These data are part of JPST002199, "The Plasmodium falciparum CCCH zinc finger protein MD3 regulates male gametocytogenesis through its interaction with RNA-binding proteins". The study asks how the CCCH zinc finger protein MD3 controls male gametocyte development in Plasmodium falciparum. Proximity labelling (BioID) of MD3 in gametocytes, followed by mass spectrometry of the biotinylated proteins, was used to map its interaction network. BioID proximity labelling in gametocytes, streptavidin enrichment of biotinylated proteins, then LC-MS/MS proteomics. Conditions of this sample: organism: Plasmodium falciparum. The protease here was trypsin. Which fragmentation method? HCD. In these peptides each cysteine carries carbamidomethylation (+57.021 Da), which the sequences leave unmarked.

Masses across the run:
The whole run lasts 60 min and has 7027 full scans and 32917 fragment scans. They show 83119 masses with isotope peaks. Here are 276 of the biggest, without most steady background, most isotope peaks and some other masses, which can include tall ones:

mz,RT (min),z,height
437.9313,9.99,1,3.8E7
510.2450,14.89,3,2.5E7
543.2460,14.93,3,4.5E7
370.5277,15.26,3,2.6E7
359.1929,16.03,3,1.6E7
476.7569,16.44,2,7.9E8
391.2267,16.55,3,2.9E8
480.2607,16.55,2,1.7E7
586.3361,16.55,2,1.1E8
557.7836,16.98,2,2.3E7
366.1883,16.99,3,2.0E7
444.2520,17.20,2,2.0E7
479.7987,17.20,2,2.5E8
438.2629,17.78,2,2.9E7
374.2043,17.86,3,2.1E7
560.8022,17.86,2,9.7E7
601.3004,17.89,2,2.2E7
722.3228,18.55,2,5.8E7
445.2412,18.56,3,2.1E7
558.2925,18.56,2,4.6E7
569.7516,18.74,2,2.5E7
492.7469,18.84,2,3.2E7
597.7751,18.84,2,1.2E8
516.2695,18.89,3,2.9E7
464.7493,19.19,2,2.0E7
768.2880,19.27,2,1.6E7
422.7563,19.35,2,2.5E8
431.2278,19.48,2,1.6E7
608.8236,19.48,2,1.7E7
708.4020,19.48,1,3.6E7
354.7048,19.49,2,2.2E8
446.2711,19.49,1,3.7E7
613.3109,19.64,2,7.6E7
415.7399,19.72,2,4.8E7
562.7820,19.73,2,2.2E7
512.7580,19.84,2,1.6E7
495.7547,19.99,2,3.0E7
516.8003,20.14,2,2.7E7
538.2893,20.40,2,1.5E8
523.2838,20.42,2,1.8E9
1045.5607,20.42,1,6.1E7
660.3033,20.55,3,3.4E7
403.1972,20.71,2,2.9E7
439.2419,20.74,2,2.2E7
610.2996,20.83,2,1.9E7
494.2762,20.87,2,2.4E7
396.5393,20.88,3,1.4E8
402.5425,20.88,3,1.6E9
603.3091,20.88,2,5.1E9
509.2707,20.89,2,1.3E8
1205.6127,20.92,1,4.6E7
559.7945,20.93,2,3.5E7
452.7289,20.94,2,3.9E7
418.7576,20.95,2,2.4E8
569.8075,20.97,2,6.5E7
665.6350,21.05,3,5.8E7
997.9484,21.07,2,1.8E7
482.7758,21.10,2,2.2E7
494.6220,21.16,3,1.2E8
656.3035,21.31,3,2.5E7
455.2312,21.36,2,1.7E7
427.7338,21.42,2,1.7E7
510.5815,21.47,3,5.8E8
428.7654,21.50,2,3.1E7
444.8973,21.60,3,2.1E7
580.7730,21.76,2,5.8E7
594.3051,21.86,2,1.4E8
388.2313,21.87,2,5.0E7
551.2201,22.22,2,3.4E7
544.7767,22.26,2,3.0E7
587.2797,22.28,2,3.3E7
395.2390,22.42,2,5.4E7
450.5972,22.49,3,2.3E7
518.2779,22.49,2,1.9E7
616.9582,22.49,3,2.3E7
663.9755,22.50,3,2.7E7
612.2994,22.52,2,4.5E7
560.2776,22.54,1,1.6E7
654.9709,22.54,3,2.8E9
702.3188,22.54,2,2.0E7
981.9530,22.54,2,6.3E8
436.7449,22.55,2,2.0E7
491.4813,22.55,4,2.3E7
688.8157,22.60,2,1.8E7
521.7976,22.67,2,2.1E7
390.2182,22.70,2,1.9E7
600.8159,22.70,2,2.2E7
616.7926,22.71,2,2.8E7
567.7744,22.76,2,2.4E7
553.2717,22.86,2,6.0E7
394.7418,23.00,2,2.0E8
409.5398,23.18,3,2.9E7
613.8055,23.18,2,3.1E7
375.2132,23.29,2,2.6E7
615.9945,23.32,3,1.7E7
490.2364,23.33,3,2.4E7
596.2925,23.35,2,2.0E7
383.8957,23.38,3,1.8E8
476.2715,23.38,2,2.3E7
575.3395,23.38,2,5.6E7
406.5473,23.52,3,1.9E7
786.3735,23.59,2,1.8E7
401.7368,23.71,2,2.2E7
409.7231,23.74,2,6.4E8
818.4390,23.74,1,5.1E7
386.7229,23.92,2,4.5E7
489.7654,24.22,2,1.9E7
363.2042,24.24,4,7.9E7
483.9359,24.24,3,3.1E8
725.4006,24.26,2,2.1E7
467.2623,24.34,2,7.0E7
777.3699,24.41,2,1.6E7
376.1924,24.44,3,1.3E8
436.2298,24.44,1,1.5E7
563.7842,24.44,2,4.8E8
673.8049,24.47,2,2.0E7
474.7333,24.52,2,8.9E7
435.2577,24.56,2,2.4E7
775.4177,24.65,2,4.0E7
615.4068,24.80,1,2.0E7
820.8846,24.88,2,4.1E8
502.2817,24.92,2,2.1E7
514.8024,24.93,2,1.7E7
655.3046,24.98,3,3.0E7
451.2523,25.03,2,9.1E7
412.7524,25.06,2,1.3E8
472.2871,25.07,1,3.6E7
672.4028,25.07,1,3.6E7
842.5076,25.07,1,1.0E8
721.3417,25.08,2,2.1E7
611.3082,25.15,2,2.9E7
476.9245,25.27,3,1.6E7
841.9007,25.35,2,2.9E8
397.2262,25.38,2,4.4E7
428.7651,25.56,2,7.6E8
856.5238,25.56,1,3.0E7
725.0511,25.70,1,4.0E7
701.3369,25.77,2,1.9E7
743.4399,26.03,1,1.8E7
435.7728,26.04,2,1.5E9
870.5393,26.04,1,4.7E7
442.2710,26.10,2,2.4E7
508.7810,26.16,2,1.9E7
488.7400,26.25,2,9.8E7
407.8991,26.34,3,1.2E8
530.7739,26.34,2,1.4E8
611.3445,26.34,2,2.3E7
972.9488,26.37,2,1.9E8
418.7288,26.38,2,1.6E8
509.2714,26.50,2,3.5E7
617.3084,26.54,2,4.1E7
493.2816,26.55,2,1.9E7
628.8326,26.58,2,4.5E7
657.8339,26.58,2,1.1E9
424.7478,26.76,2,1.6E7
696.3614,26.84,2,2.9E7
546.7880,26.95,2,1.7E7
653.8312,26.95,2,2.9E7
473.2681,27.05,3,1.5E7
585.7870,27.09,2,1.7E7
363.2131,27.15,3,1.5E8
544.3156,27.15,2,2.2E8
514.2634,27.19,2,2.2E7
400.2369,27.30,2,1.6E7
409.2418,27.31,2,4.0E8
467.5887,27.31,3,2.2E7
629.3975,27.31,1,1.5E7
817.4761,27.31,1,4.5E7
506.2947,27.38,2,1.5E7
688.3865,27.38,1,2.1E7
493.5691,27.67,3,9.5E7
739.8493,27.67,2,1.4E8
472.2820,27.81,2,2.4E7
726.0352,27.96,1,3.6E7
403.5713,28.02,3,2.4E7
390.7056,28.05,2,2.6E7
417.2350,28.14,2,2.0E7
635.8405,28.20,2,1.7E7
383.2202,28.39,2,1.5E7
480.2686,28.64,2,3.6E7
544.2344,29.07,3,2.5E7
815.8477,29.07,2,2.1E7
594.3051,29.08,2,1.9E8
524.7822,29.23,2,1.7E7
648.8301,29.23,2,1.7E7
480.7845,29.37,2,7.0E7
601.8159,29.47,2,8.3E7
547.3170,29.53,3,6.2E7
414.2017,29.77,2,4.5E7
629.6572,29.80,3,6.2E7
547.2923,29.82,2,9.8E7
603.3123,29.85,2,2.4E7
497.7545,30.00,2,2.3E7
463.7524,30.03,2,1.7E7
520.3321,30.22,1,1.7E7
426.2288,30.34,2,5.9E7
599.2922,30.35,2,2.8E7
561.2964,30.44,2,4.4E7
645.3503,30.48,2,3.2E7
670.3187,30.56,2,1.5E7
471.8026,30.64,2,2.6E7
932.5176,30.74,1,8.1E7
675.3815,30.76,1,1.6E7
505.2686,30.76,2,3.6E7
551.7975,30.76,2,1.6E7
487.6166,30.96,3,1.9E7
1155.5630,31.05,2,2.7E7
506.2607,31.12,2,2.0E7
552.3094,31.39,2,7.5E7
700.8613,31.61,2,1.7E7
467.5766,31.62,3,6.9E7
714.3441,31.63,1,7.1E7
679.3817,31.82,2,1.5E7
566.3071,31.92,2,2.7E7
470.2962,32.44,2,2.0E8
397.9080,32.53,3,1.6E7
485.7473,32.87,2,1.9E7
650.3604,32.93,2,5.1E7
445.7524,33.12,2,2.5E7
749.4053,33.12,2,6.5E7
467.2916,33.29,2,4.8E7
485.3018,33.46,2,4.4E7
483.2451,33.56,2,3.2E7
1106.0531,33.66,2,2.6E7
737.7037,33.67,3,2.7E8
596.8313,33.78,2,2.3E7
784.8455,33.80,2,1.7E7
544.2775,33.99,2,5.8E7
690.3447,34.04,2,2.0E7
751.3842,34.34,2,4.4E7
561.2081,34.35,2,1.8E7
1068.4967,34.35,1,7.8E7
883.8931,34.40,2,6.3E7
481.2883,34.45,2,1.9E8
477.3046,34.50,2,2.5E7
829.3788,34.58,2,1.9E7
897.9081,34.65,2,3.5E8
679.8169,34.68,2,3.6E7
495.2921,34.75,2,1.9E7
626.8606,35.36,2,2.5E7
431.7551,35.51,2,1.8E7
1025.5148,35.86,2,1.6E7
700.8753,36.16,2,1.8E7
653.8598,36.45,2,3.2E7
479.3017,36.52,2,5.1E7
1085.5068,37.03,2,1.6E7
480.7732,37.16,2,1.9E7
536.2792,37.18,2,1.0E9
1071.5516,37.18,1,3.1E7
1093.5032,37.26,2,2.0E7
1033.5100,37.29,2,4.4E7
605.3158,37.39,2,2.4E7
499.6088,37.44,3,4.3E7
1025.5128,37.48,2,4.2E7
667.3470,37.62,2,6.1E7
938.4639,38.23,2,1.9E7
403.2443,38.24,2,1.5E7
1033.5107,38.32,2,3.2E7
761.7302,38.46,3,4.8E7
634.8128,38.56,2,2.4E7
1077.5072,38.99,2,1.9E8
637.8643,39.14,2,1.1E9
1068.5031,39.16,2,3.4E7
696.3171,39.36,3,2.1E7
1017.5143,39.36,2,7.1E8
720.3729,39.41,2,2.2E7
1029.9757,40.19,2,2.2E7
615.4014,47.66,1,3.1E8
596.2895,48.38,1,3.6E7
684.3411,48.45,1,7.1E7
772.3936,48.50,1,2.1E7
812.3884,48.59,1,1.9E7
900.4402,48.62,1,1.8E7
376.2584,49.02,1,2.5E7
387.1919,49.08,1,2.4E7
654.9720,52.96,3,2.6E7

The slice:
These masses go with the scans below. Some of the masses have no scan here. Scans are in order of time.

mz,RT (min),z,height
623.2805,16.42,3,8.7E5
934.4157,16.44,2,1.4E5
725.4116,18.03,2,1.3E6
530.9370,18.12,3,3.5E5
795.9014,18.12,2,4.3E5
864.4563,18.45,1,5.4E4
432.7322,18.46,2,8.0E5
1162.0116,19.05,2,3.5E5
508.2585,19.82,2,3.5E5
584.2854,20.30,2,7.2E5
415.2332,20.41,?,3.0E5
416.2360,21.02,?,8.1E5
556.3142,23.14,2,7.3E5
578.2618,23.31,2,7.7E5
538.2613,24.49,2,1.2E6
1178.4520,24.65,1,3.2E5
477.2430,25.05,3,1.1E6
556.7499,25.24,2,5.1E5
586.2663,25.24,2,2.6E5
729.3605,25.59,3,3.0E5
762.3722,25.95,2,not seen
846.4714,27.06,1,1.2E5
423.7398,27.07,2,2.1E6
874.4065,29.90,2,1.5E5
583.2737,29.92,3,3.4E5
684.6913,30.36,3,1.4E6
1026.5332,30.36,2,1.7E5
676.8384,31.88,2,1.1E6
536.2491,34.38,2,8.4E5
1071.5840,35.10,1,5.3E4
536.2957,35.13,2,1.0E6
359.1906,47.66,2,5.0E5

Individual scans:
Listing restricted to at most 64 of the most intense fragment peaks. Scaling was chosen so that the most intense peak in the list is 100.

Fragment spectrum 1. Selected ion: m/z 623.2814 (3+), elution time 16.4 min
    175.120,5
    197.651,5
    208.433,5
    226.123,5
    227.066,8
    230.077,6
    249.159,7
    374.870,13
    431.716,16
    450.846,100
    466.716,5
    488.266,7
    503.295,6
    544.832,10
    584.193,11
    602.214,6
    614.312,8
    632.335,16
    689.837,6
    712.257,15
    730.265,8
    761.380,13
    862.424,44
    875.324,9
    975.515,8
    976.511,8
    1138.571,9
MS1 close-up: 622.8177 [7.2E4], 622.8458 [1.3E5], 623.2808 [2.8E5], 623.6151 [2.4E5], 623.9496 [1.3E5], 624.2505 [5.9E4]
Peak identities: y4 503.295, y5 +E 632.335, y6 +E 761.380, y7 +T 862.424, y7++ 431.716, y8 +I 975.515, y8++ 488.266, y9 +Y 1138.571, b6 730.265, y11-NH3++ 689.837, b2-NH3 227.066, b5-NH3 584.193, b6-H2O 712.257, b7-H2O 875.324, DN internal 230.077, y8 iso1 976.511
Proposed peptide: QDDNQEYITEENNKK (prob. 0.90)

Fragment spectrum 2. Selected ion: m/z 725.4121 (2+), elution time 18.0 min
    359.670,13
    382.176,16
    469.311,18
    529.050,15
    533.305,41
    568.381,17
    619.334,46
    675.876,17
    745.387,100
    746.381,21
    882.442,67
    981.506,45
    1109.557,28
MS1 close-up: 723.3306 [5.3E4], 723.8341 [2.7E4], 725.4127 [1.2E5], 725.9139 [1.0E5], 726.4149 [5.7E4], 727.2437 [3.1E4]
Peak identities: y5 533.305, y7 +PD 745.387, y8 +H 882.442, y9 +V 981.506, y10 +Q 1109.557, y11++ +K 619.334, y12++ +L 675.876, b4 469.311, b5 +V 568.381
Proposed peptide: VLKQVHPDTGISR (prob. 0.99)

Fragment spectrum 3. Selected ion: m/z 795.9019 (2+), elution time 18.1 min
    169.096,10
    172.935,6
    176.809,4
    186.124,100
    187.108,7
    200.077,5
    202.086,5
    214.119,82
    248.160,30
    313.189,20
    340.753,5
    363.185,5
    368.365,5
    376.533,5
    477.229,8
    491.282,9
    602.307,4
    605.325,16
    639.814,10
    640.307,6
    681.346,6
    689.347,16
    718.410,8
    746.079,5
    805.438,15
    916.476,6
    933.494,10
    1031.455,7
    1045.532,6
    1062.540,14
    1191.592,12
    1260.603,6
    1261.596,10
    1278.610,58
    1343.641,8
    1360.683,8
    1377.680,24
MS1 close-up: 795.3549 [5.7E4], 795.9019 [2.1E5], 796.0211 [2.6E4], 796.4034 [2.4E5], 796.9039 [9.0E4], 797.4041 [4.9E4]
Peak identities: y2 +TK 248.160, y3 +D 363.185, y4 +K 491.282, y5 +N 605.325, y6 +I 718.410, y7 +S 805.438, y8 +Q 933.494, y9 +E 1062.540, y10 +E 1191.592, y11 +S 1278.610, y11++ 639.814, y12 +V 1377.680, y12++ 689.347, b2 +NV 214.119, b3 +V 313.189, b12 1343.641, y8-NH3 916.476, y9-NH3 1045.532, y11-H2O 1260.603, y11-NH3 1261.596, a2 186.124, VS-H2O internal 169.096, VS internal 187.108
Proposed peptide: NVVSEEQSINKDTK (prob. 0.99)

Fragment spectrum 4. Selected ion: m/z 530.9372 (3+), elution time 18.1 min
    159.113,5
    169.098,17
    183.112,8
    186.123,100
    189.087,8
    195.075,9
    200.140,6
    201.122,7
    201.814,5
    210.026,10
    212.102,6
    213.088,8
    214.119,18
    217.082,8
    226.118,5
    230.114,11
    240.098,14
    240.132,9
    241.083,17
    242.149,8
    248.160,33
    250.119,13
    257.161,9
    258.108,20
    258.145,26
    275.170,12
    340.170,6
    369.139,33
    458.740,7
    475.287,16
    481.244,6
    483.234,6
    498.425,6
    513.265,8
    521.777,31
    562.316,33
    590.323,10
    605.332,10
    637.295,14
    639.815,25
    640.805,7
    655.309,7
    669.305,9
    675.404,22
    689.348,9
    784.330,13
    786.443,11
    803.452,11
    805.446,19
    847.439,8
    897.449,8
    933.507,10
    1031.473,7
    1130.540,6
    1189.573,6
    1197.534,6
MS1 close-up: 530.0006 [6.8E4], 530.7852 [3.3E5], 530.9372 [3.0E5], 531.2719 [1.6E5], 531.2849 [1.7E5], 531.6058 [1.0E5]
Same neutral mass as scan 3, in a different charge state and at about the same time. The peaks in common include that scan's b2, y2, y5, y7, y8, y11++ and y12++.
Peak identities: y2 +TK 248.160, y5 +NKD 605.332, y7 +SI 805.446, y8 +Q 933.507, y11++ +SEE 639.815, y12++ +V 689.348, b2 +NV 214.119, y8-NH3++ 458.740, a2 186.123
Proposed peptide: NVVSEEQSINKDTK (prob. 0.90)

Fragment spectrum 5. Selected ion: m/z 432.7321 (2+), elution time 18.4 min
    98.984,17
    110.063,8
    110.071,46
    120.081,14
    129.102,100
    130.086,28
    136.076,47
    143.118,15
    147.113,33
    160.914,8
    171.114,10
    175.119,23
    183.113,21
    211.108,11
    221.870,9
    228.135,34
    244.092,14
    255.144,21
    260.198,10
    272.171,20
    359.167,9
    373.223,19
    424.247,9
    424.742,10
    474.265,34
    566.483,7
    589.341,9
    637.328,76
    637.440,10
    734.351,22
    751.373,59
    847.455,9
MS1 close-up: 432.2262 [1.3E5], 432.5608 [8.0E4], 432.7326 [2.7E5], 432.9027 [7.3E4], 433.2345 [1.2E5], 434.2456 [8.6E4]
Peak identities: y1 +R 175.119, y2 +P 272.171, y3 +T 373.223, y4 +T 474.265, y5 +Y 637.328, y6 +N 751.373, b2 +IN 228.135, y2-NH3 255.144, y6-NH3 734.351, b2-NH3 211.108, immonium Y 136.076
Proposed peptide: INYTTPR (prob. 0.99)

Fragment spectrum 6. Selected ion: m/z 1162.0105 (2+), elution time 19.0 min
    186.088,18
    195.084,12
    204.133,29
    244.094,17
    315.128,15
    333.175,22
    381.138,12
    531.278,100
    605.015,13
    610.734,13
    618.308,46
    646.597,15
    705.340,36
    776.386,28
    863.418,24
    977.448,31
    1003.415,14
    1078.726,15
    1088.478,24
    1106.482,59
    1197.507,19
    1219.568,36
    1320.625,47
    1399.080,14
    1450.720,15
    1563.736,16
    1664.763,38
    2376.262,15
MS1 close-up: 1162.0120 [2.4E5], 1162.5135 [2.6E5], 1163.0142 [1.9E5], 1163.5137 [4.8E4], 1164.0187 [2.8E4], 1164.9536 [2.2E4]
Peak identities: y2 +GK 204.133, y3 +E 333.175, y5 +PT 531.278, y6 +S 618.308, y7 +S 705.340, y8 +A 776.386, y9 +S 863.418, y10 +N 977.448, y11 +E 1106.482, y12 +I 1219.568, y13 +T 1320.625, y15 +NE 1563.736, y16 +T 1664.763, b2 +AN 186.088, b3 +E 315.128, b9 1003.415, y11-H2O 1088.478, NE internal 244.094
Proposed peptide: ANETNETNETIENSASSPTEGK (prob. 0.99)

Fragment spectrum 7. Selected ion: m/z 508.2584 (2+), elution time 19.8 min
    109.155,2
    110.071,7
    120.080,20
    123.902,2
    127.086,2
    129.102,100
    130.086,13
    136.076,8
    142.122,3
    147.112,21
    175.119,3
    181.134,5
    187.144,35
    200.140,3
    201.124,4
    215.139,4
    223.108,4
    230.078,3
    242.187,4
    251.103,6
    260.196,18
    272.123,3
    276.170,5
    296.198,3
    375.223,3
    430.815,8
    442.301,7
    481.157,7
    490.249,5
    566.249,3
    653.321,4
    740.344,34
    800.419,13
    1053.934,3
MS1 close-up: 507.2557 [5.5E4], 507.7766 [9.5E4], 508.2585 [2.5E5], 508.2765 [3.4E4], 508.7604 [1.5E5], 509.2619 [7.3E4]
Peak identities: y1 +K 147.112, y2 +L 260.196, y3 +D 375.223, y4 +D 490.249, y6 +SY 740.344, b2 +FK 276.170, y1-H2O 129.102, y1-NH3 130.086, y2-H2O 242.187, SYDD internal 481.157, immonium F 120.080, immonium Y 136.076
Proposed peptide: FKSYDDLK (prob. 0.99)

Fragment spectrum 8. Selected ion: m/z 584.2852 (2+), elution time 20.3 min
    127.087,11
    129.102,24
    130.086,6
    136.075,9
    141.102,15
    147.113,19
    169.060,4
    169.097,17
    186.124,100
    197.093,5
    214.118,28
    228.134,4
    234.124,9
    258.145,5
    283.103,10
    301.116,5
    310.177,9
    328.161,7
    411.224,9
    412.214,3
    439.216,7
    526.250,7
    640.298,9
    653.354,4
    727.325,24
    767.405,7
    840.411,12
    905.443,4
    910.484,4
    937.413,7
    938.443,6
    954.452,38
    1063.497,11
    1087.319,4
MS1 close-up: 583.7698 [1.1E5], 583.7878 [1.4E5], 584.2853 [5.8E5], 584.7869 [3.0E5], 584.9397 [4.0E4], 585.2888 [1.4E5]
Peak identities: y1 +K 147.113, y2 +Y 310.177, y3 +T 411.224, y4 +D 526.250, y5 +N 640.298, y6 +S 727.325, y7 +L 840.411, y8 +N 954.452, b2 +NV 214.118, b3 +N 328.161, y1-H2O 129.102, y1-NH3 130.086, b2-NH3 197.093, a2 186.124, NL internal 228.134, immonium Y 136.075
Proposed peptide: NVNLSNDTYK (prob. 0.99)

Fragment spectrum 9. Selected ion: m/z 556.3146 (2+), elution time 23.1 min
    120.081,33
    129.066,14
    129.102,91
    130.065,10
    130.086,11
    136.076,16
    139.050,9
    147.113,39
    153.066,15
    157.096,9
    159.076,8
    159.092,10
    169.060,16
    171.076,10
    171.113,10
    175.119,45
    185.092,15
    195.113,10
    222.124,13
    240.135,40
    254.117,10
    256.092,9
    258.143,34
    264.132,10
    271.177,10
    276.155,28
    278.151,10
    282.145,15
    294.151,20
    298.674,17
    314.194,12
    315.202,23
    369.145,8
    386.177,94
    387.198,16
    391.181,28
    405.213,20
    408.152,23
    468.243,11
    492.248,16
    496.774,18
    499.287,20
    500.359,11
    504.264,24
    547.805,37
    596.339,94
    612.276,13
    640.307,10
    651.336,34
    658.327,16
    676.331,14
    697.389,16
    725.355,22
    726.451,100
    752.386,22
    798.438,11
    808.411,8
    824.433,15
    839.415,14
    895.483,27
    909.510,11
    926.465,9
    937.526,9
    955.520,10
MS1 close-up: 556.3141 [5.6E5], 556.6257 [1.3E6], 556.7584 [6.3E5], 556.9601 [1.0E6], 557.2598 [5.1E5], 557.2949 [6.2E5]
Peak identities: y1 +R 175.119, y4 +LVI 500.359, y5++ +E 315.202, y6 +P 726.451, y8 +ND 955.520, b3 +RND 386.177, b5 +PE 612.276, b6 +L 725.355, b7 +V 824.433, y2-NH3 271.177, b3-NH3 369.145, parent-NH3++ 547.805
Proposed peptide: RNDPELVIR (prob. 0.99)

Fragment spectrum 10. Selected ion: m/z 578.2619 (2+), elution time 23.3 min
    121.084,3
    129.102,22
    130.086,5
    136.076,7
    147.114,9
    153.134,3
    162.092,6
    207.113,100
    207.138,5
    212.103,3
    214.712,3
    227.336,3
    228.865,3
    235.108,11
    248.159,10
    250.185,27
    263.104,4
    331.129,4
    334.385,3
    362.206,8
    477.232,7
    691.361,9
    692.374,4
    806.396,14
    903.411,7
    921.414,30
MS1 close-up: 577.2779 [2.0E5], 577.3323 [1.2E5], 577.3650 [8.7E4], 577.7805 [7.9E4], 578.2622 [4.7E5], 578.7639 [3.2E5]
Peak identities: y1 +K 147.114, y2 +T 248.159, y3 +N 362.206, y4 +D 477.232, y6 +LT 691.361, y7 +D 806.396, y8 +D 921.414, b2 +SF 235.108, y1-H2O 129.102, y1-NH3 130.086, y8-H2O 903.411, a2 207.113, FD internal 263.104
Proposed peptide: SFDDLTDNTK (prob. 0.99)

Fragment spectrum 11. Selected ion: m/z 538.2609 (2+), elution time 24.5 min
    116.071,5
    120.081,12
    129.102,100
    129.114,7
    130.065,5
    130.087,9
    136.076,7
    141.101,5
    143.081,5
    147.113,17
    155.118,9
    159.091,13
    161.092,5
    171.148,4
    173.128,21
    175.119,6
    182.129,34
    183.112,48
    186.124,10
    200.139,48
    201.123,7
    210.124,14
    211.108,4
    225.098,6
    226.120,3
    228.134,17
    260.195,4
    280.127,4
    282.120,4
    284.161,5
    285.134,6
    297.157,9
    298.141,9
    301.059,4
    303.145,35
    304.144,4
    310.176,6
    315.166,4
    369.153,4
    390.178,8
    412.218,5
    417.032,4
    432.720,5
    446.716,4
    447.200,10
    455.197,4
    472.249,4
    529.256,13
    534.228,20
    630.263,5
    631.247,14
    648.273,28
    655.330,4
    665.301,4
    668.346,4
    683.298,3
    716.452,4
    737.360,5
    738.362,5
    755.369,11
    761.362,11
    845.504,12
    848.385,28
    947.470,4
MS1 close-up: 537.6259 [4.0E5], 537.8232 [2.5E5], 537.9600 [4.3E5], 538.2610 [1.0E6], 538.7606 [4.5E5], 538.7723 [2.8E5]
Peak identities: no assignments
Proposed peptide: no reliable match

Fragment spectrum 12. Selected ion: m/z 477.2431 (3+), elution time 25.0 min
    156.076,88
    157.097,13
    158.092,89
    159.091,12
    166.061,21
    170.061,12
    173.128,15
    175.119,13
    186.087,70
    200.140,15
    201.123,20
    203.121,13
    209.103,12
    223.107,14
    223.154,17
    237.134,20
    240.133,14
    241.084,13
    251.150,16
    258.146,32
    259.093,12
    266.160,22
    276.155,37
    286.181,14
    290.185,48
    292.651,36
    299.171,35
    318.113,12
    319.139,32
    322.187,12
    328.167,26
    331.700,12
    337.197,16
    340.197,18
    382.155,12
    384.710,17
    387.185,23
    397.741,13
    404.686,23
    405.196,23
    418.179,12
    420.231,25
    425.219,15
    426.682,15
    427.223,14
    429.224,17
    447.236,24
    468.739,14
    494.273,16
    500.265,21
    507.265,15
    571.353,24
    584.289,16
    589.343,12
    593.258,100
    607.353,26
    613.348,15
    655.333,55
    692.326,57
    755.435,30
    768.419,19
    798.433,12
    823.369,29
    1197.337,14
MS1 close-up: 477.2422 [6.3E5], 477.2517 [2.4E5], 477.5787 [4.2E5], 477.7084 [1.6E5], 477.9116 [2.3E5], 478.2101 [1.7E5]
Peak identities: y2 +EK 276.155, y3 +E 405.196, y5 +GM 593.258, y6 +V 692.326, y7 +M 823.369, b3 +PKN 340.197, b5 +PG 494.273, b6 +I 607.353, y2-H2O 258.146, y3-H2O 387.185, b3-H2O 322.187, b6-H2O 589.343, GME internal 318.113
Proposed peptide: PKNPGIMVGMEEK (prob. 0.99)

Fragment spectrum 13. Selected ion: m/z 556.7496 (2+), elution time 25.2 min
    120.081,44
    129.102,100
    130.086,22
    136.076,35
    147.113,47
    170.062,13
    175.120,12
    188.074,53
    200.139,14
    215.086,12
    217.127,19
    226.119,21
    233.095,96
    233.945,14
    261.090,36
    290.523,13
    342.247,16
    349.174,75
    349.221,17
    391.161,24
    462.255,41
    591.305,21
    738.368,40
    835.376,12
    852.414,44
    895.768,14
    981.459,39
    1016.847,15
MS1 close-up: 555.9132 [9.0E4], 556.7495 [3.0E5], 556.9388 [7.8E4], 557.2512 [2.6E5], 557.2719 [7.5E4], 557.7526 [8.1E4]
Peak identities: y1 +K 147.113, y3 +SD 349.174, y4 +I 462.255, y5 +E 591.305, y6 +F 738.368, y7 +N 852.414, y8 +E 981.459, b2 +ME 261.090, y1-H2O 129.102, y1-NH3 130.086, y7-NH3 835.376, a2 233.095, ENF internal 391.161, immonium F 120.081
Proposed peptide: MENFEISDK (prob. 0.99)

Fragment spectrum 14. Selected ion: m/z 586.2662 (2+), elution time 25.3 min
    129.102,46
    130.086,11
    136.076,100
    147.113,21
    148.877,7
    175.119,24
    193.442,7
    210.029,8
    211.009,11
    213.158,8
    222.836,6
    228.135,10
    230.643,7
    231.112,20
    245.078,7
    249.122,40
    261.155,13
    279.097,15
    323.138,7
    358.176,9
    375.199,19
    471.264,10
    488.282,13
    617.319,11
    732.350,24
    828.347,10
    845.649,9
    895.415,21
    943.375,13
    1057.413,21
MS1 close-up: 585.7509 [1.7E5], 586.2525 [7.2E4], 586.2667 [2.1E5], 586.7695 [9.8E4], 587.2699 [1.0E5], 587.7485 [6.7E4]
Peak identities: y1 +K 147.113, y2 +N 261.155, y3 +N 375.199, y4 +L 488.282, y5 +E 617.319, y6 +D 732.350, y7 +Y 895.415, y1-H2O 129.102, y1-NH3 130.086, y3-NH3 358.176, a2 249.122, LN internal 228.135, DE internal 245.078, YD internal 279.097, immonium Y 136.076
Proposed peptide: EFYDELNNK (prob. 0.99)

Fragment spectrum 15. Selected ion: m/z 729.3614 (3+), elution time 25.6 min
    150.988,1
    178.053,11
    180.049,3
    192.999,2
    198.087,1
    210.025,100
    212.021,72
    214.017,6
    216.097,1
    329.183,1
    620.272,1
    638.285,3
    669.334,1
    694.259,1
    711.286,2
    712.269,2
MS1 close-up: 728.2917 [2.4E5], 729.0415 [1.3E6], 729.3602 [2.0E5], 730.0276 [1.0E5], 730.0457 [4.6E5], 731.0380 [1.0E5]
Peak identities: y5 669.334, b2 +NT 216.097, b3 +I 329.183, b2-H2O 198.087
Proposed peptide: NTIITTSSENTNLQDIHER (prob. 0.60)

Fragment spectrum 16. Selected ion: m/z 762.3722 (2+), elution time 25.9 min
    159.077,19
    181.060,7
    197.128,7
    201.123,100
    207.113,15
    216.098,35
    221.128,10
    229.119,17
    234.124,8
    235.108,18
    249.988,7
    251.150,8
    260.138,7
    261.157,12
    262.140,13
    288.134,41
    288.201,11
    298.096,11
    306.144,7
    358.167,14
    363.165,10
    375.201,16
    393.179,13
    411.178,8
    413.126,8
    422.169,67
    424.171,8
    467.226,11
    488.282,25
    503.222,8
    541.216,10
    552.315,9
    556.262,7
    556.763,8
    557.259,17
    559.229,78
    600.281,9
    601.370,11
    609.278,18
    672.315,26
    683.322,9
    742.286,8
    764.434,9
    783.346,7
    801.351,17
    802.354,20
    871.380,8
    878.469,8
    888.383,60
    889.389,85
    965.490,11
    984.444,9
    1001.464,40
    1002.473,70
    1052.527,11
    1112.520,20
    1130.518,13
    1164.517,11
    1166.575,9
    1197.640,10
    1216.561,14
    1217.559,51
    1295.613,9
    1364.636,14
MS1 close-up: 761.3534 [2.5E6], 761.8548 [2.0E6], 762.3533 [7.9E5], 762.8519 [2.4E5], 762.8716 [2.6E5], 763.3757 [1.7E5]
Peak identities: y2 +NK 261.157, y3 +N 375.201, y4 +I 488.282, y5 +I 601.370, y6 +Y 764.434, y7 +N 878.469, y8 +S 965.490, y9 +S 1052.527, y10 +N 1166.575, y11 +E 1295.613, b2 +DI 229.119, b3 +E 358.167, b5 +NS 559.229, b5-H2O 541.216, b7-H2O 742.286, a2 201.123
Proposed peptide: DIENSSNYIINNK (prob. 0.99)

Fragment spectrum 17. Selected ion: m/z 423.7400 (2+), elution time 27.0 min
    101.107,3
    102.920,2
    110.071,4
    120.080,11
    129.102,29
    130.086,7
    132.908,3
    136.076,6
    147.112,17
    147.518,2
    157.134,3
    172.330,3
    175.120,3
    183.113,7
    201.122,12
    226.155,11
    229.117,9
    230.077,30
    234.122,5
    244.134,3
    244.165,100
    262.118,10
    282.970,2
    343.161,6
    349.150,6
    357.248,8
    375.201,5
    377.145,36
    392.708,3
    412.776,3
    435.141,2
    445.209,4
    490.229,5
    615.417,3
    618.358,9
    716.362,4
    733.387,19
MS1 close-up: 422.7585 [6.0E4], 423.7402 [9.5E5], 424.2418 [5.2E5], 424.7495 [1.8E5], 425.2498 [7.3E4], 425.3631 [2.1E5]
Peak identities: y1 +K 147.112, y2 +P 244.165, y3 +I 357.248, y5 +NF 618.358, y6 +D 733.387, b2 +ID 229.117, b3 +N 343.161, b4 +F 490.229, y1-H2O 129.102, y1-NH3 130.086, y2-H2O 226.155, y6-NH3 716.362, a2 201.122, DN internal 230.077, NF-CO internal 234.122, NF internal 262.118, NFI internal 375.201, DNF internal 377.145, immonium K 101.107, immonium F 120.080
Proposed peptide: IDNFIPK (prob. 0.99)

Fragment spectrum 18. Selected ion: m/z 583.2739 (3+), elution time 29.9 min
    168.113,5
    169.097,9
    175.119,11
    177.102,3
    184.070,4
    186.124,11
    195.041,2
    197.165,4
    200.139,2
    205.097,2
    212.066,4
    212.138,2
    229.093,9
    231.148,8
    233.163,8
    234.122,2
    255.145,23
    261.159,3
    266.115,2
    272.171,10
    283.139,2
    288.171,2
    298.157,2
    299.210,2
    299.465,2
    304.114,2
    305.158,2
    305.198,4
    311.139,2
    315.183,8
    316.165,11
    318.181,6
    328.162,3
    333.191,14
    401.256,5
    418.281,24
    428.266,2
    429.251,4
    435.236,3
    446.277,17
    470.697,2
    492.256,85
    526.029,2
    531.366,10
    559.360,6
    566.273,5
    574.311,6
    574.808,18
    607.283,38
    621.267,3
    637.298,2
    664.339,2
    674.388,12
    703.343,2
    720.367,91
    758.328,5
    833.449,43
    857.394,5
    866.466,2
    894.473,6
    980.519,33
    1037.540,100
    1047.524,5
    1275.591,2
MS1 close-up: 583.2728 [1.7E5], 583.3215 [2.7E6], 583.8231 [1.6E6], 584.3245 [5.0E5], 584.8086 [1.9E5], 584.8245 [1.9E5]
Peak identities: y5 621.267, y5++ 311.139, y6 +H 758.328, y7 +V 857.394, y11++ 637.298, b2 +NN 229.093, b3 +V 328.162, b2-NH3 212.066
Proposed peptide: NNVFSDTIVHNMNDK (prob. 0.90)
Likely also present: KGFILDGYPR/2 at m/z 583.32, with y1 175.119, b2 186.124, y2 272.171, b3 333.191, y3 435.236, b4 446.277, y4 492.256, b5 559.360, y5 607.283, b6 674.388, y6 720.367, y7 833.449, b8 894.473, y8 980.519, y9 1037.540

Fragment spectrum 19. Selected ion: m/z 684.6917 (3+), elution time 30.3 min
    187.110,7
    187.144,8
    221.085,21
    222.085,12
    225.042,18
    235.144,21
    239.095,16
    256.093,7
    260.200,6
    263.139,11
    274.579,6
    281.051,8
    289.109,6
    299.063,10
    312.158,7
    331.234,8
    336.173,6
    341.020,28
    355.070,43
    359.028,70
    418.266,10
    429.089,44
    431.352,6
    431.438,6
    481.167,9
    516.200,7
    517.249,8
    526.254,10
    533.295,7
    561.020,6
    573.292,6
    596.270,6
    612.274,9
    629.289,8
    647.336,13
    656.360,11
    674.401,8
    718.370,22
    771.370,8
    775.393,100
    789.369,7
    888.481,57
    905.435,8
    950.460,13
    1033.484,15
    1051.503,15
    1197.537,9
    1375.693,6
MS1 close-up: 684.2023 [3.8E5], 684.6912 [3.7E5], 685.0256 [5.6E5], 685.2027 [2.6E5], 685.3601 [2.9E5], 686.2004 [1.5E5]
Peak identities: y2 +LK 260.200, y3 +A 331.234, y4 +S 418.266, y5 +D 533.295, y6 +N 647.336, y7 +A 718.370, y8 +G 775.393, y9 +L 888.481, b2 +VY 263.139, b9 950.460, b10 +T 1051.503, b10++ 526.254, b10-H2O 1033.484, b10-H2O++ 517.249, a2 235.144, SV internal 187.110
Proposed peptide: VYKNGSSVDTLLGANDSALK (prob. 0.99)

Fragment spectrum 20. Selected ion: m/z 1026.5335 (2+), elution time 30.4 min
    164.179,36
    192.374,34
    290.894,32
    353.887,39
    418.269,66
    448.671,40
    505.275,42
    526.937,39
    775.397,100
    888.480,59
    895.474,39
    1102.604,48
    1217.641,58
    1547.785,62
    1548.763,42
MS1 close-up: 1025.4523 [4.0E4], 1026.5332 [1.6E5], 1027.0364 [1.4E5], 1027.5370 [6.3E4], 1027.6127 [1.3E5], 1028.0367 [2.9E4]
The same neutral mass as scan 19, at another charge and at about the same time. The peaks in common include that scan's y4, y8 and y9.
Peak identities: y4 418.269, y8 775.397, y9 +L 888.480, y11 +TL 1102.604, y12 +D 1217.641, y16 1547.785, y18++ +KN 895.474, b4 505.275
Proposed peptide: VYKNGSSVDTLLGANDSALK (prob. 0.90)

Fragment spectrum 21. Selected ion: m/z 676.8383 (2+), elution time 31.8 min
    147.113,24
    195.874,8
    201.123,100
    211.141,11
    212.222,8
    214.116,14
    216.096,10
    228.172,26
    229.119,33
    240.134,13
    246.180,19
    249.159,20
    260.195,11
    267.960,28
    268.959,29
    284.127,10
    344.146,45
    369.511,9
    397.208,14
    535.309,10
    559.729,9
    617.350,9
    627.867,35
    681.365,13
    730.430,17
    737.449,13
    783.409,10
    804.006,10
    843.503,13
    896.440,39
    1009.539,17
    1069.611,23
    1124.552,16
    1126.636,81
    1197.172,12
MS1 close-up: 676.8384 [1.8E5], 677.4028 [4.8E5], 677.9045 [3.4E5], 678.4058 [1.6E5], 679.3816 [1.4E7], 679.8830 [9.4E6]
Peak identities: y1 +K 147.113, y2 +V 246.180, y6 681.365, y8 +NT 896.440, y9 +I 1009.539, y10 +D 1124.552, b2 +DL 229.119, b3 +D 344.146, y2-H2O 228.172, a2 201.123, NT internal 216.096
Proposed peptide: DLDINTNFSSVK (prob. 0.99)

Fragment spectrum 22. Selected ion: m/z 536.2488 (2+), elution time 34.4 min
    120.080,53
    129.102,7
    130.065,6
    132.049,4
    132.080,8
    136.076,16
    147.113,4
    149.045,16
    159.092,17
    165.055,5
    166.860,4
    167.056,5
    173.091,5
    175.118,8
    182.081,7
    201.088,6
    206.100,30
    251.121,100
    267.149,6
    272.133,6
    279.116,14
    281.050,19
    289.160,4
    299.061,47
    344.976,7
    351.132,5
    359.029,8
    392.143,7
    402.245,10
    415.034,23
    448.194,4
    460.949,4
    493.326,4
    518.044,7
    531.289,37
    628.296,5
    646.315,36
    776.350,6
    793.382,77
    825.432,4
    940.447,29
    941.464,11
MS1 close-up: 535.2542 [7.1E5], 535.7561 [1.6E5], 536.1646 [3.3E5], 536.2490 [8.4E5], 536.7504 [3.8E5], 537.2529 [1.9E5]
Peak identities: y1 +R 175.118, y2 +N 289.160, y3 +L 402.245, y4 +E 531.289, y5 +D 646.315, y6 +F 793.382, y7 +F 940.447, b2 +MF 279.116, y2-NH3 272.133, y5-H2O 628.296, y6-NH3 776.350, a2 251.121, FDE internal 392.143, immonium F 120.080
Proposed peptide: MFFDELNR (prob. 0.99)

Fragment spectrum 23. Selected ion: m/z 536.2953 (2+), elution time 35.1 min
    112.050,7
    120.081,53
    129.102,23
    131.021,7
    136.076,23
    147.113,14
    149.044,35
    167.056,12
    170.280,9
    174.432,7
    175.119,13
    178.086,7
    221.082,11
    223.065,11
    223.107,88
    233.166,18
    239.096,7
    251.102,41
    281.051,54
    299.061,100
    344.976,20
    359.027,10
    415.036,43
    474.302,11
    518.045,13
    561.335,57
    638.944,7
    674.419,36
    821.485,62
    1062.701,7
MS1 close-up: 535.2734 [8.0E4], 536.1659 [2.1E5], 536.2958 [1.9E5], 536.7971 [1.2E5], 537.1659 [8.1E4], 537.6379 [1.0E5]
Peak identities: y1 +R 175.119, y4 +SVI 474.302, y5 +S 561.335, y6 +I 674.419, y7 +F 821.485, b2 +SY 251.102, a2 223.107, immonium F 120.081, immonium Y 136.076
Proposed peptide: SYFISSVIR (prob. 0.99)

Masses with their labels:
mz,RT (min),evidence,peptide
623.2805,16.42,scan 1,QDDNQEYITEENNKK
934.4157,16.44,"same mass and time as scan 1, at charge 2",QDDNQEYITEENNKK
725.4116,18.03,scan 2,VLKQVHPDTGISR
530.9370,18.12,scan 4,NVVSEEQSINKDTK
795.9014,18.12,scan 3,NVVSEEQSINKDTK
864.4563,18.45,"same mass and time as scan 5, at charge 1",INYTTPR
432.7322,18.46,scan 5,INYTTPR
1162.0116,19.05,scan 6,ANETNETNETIENSASSPTEGK
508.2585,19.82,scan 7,FKSYDDLK
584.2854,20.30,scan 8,NVNLSNDTYK
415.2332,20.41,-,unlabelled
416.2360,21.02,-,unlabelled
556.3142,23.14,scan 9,RNDPELVIR
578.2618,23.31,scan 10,SFDDLTDNTK
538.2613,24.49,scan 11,unlabelled
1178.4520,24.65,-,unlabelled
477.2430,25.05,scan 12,PKNPGIMVGMEEK
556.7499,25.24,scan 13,MENFEISDK
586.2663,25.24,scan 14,EFYDELNNK
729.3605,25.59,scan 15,NTIITTSSENTNLQDIHER (uncertain)
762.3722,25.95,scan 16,DIENSSNYIINNK
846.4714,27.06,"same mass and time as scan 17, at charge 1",IDNFIPK
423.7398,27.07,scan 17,IDNFIPK
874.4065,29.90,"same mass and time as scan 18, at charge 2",NNVFSDTIVHNMNDK
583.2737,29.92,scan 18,NNVFSDTIVHNMNDK
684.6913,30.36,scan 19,VYKNGSSVDTLLGANDSALK
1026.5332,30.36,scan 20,VYKNGSSVDTLLGANDSALK
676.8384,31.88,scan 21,DLDINTNFSSVK
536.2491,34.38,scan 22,MFFDELNR
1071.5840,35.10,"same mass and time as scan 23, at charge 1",SYFISSVIR
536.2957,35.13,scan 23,SYFISSVIR
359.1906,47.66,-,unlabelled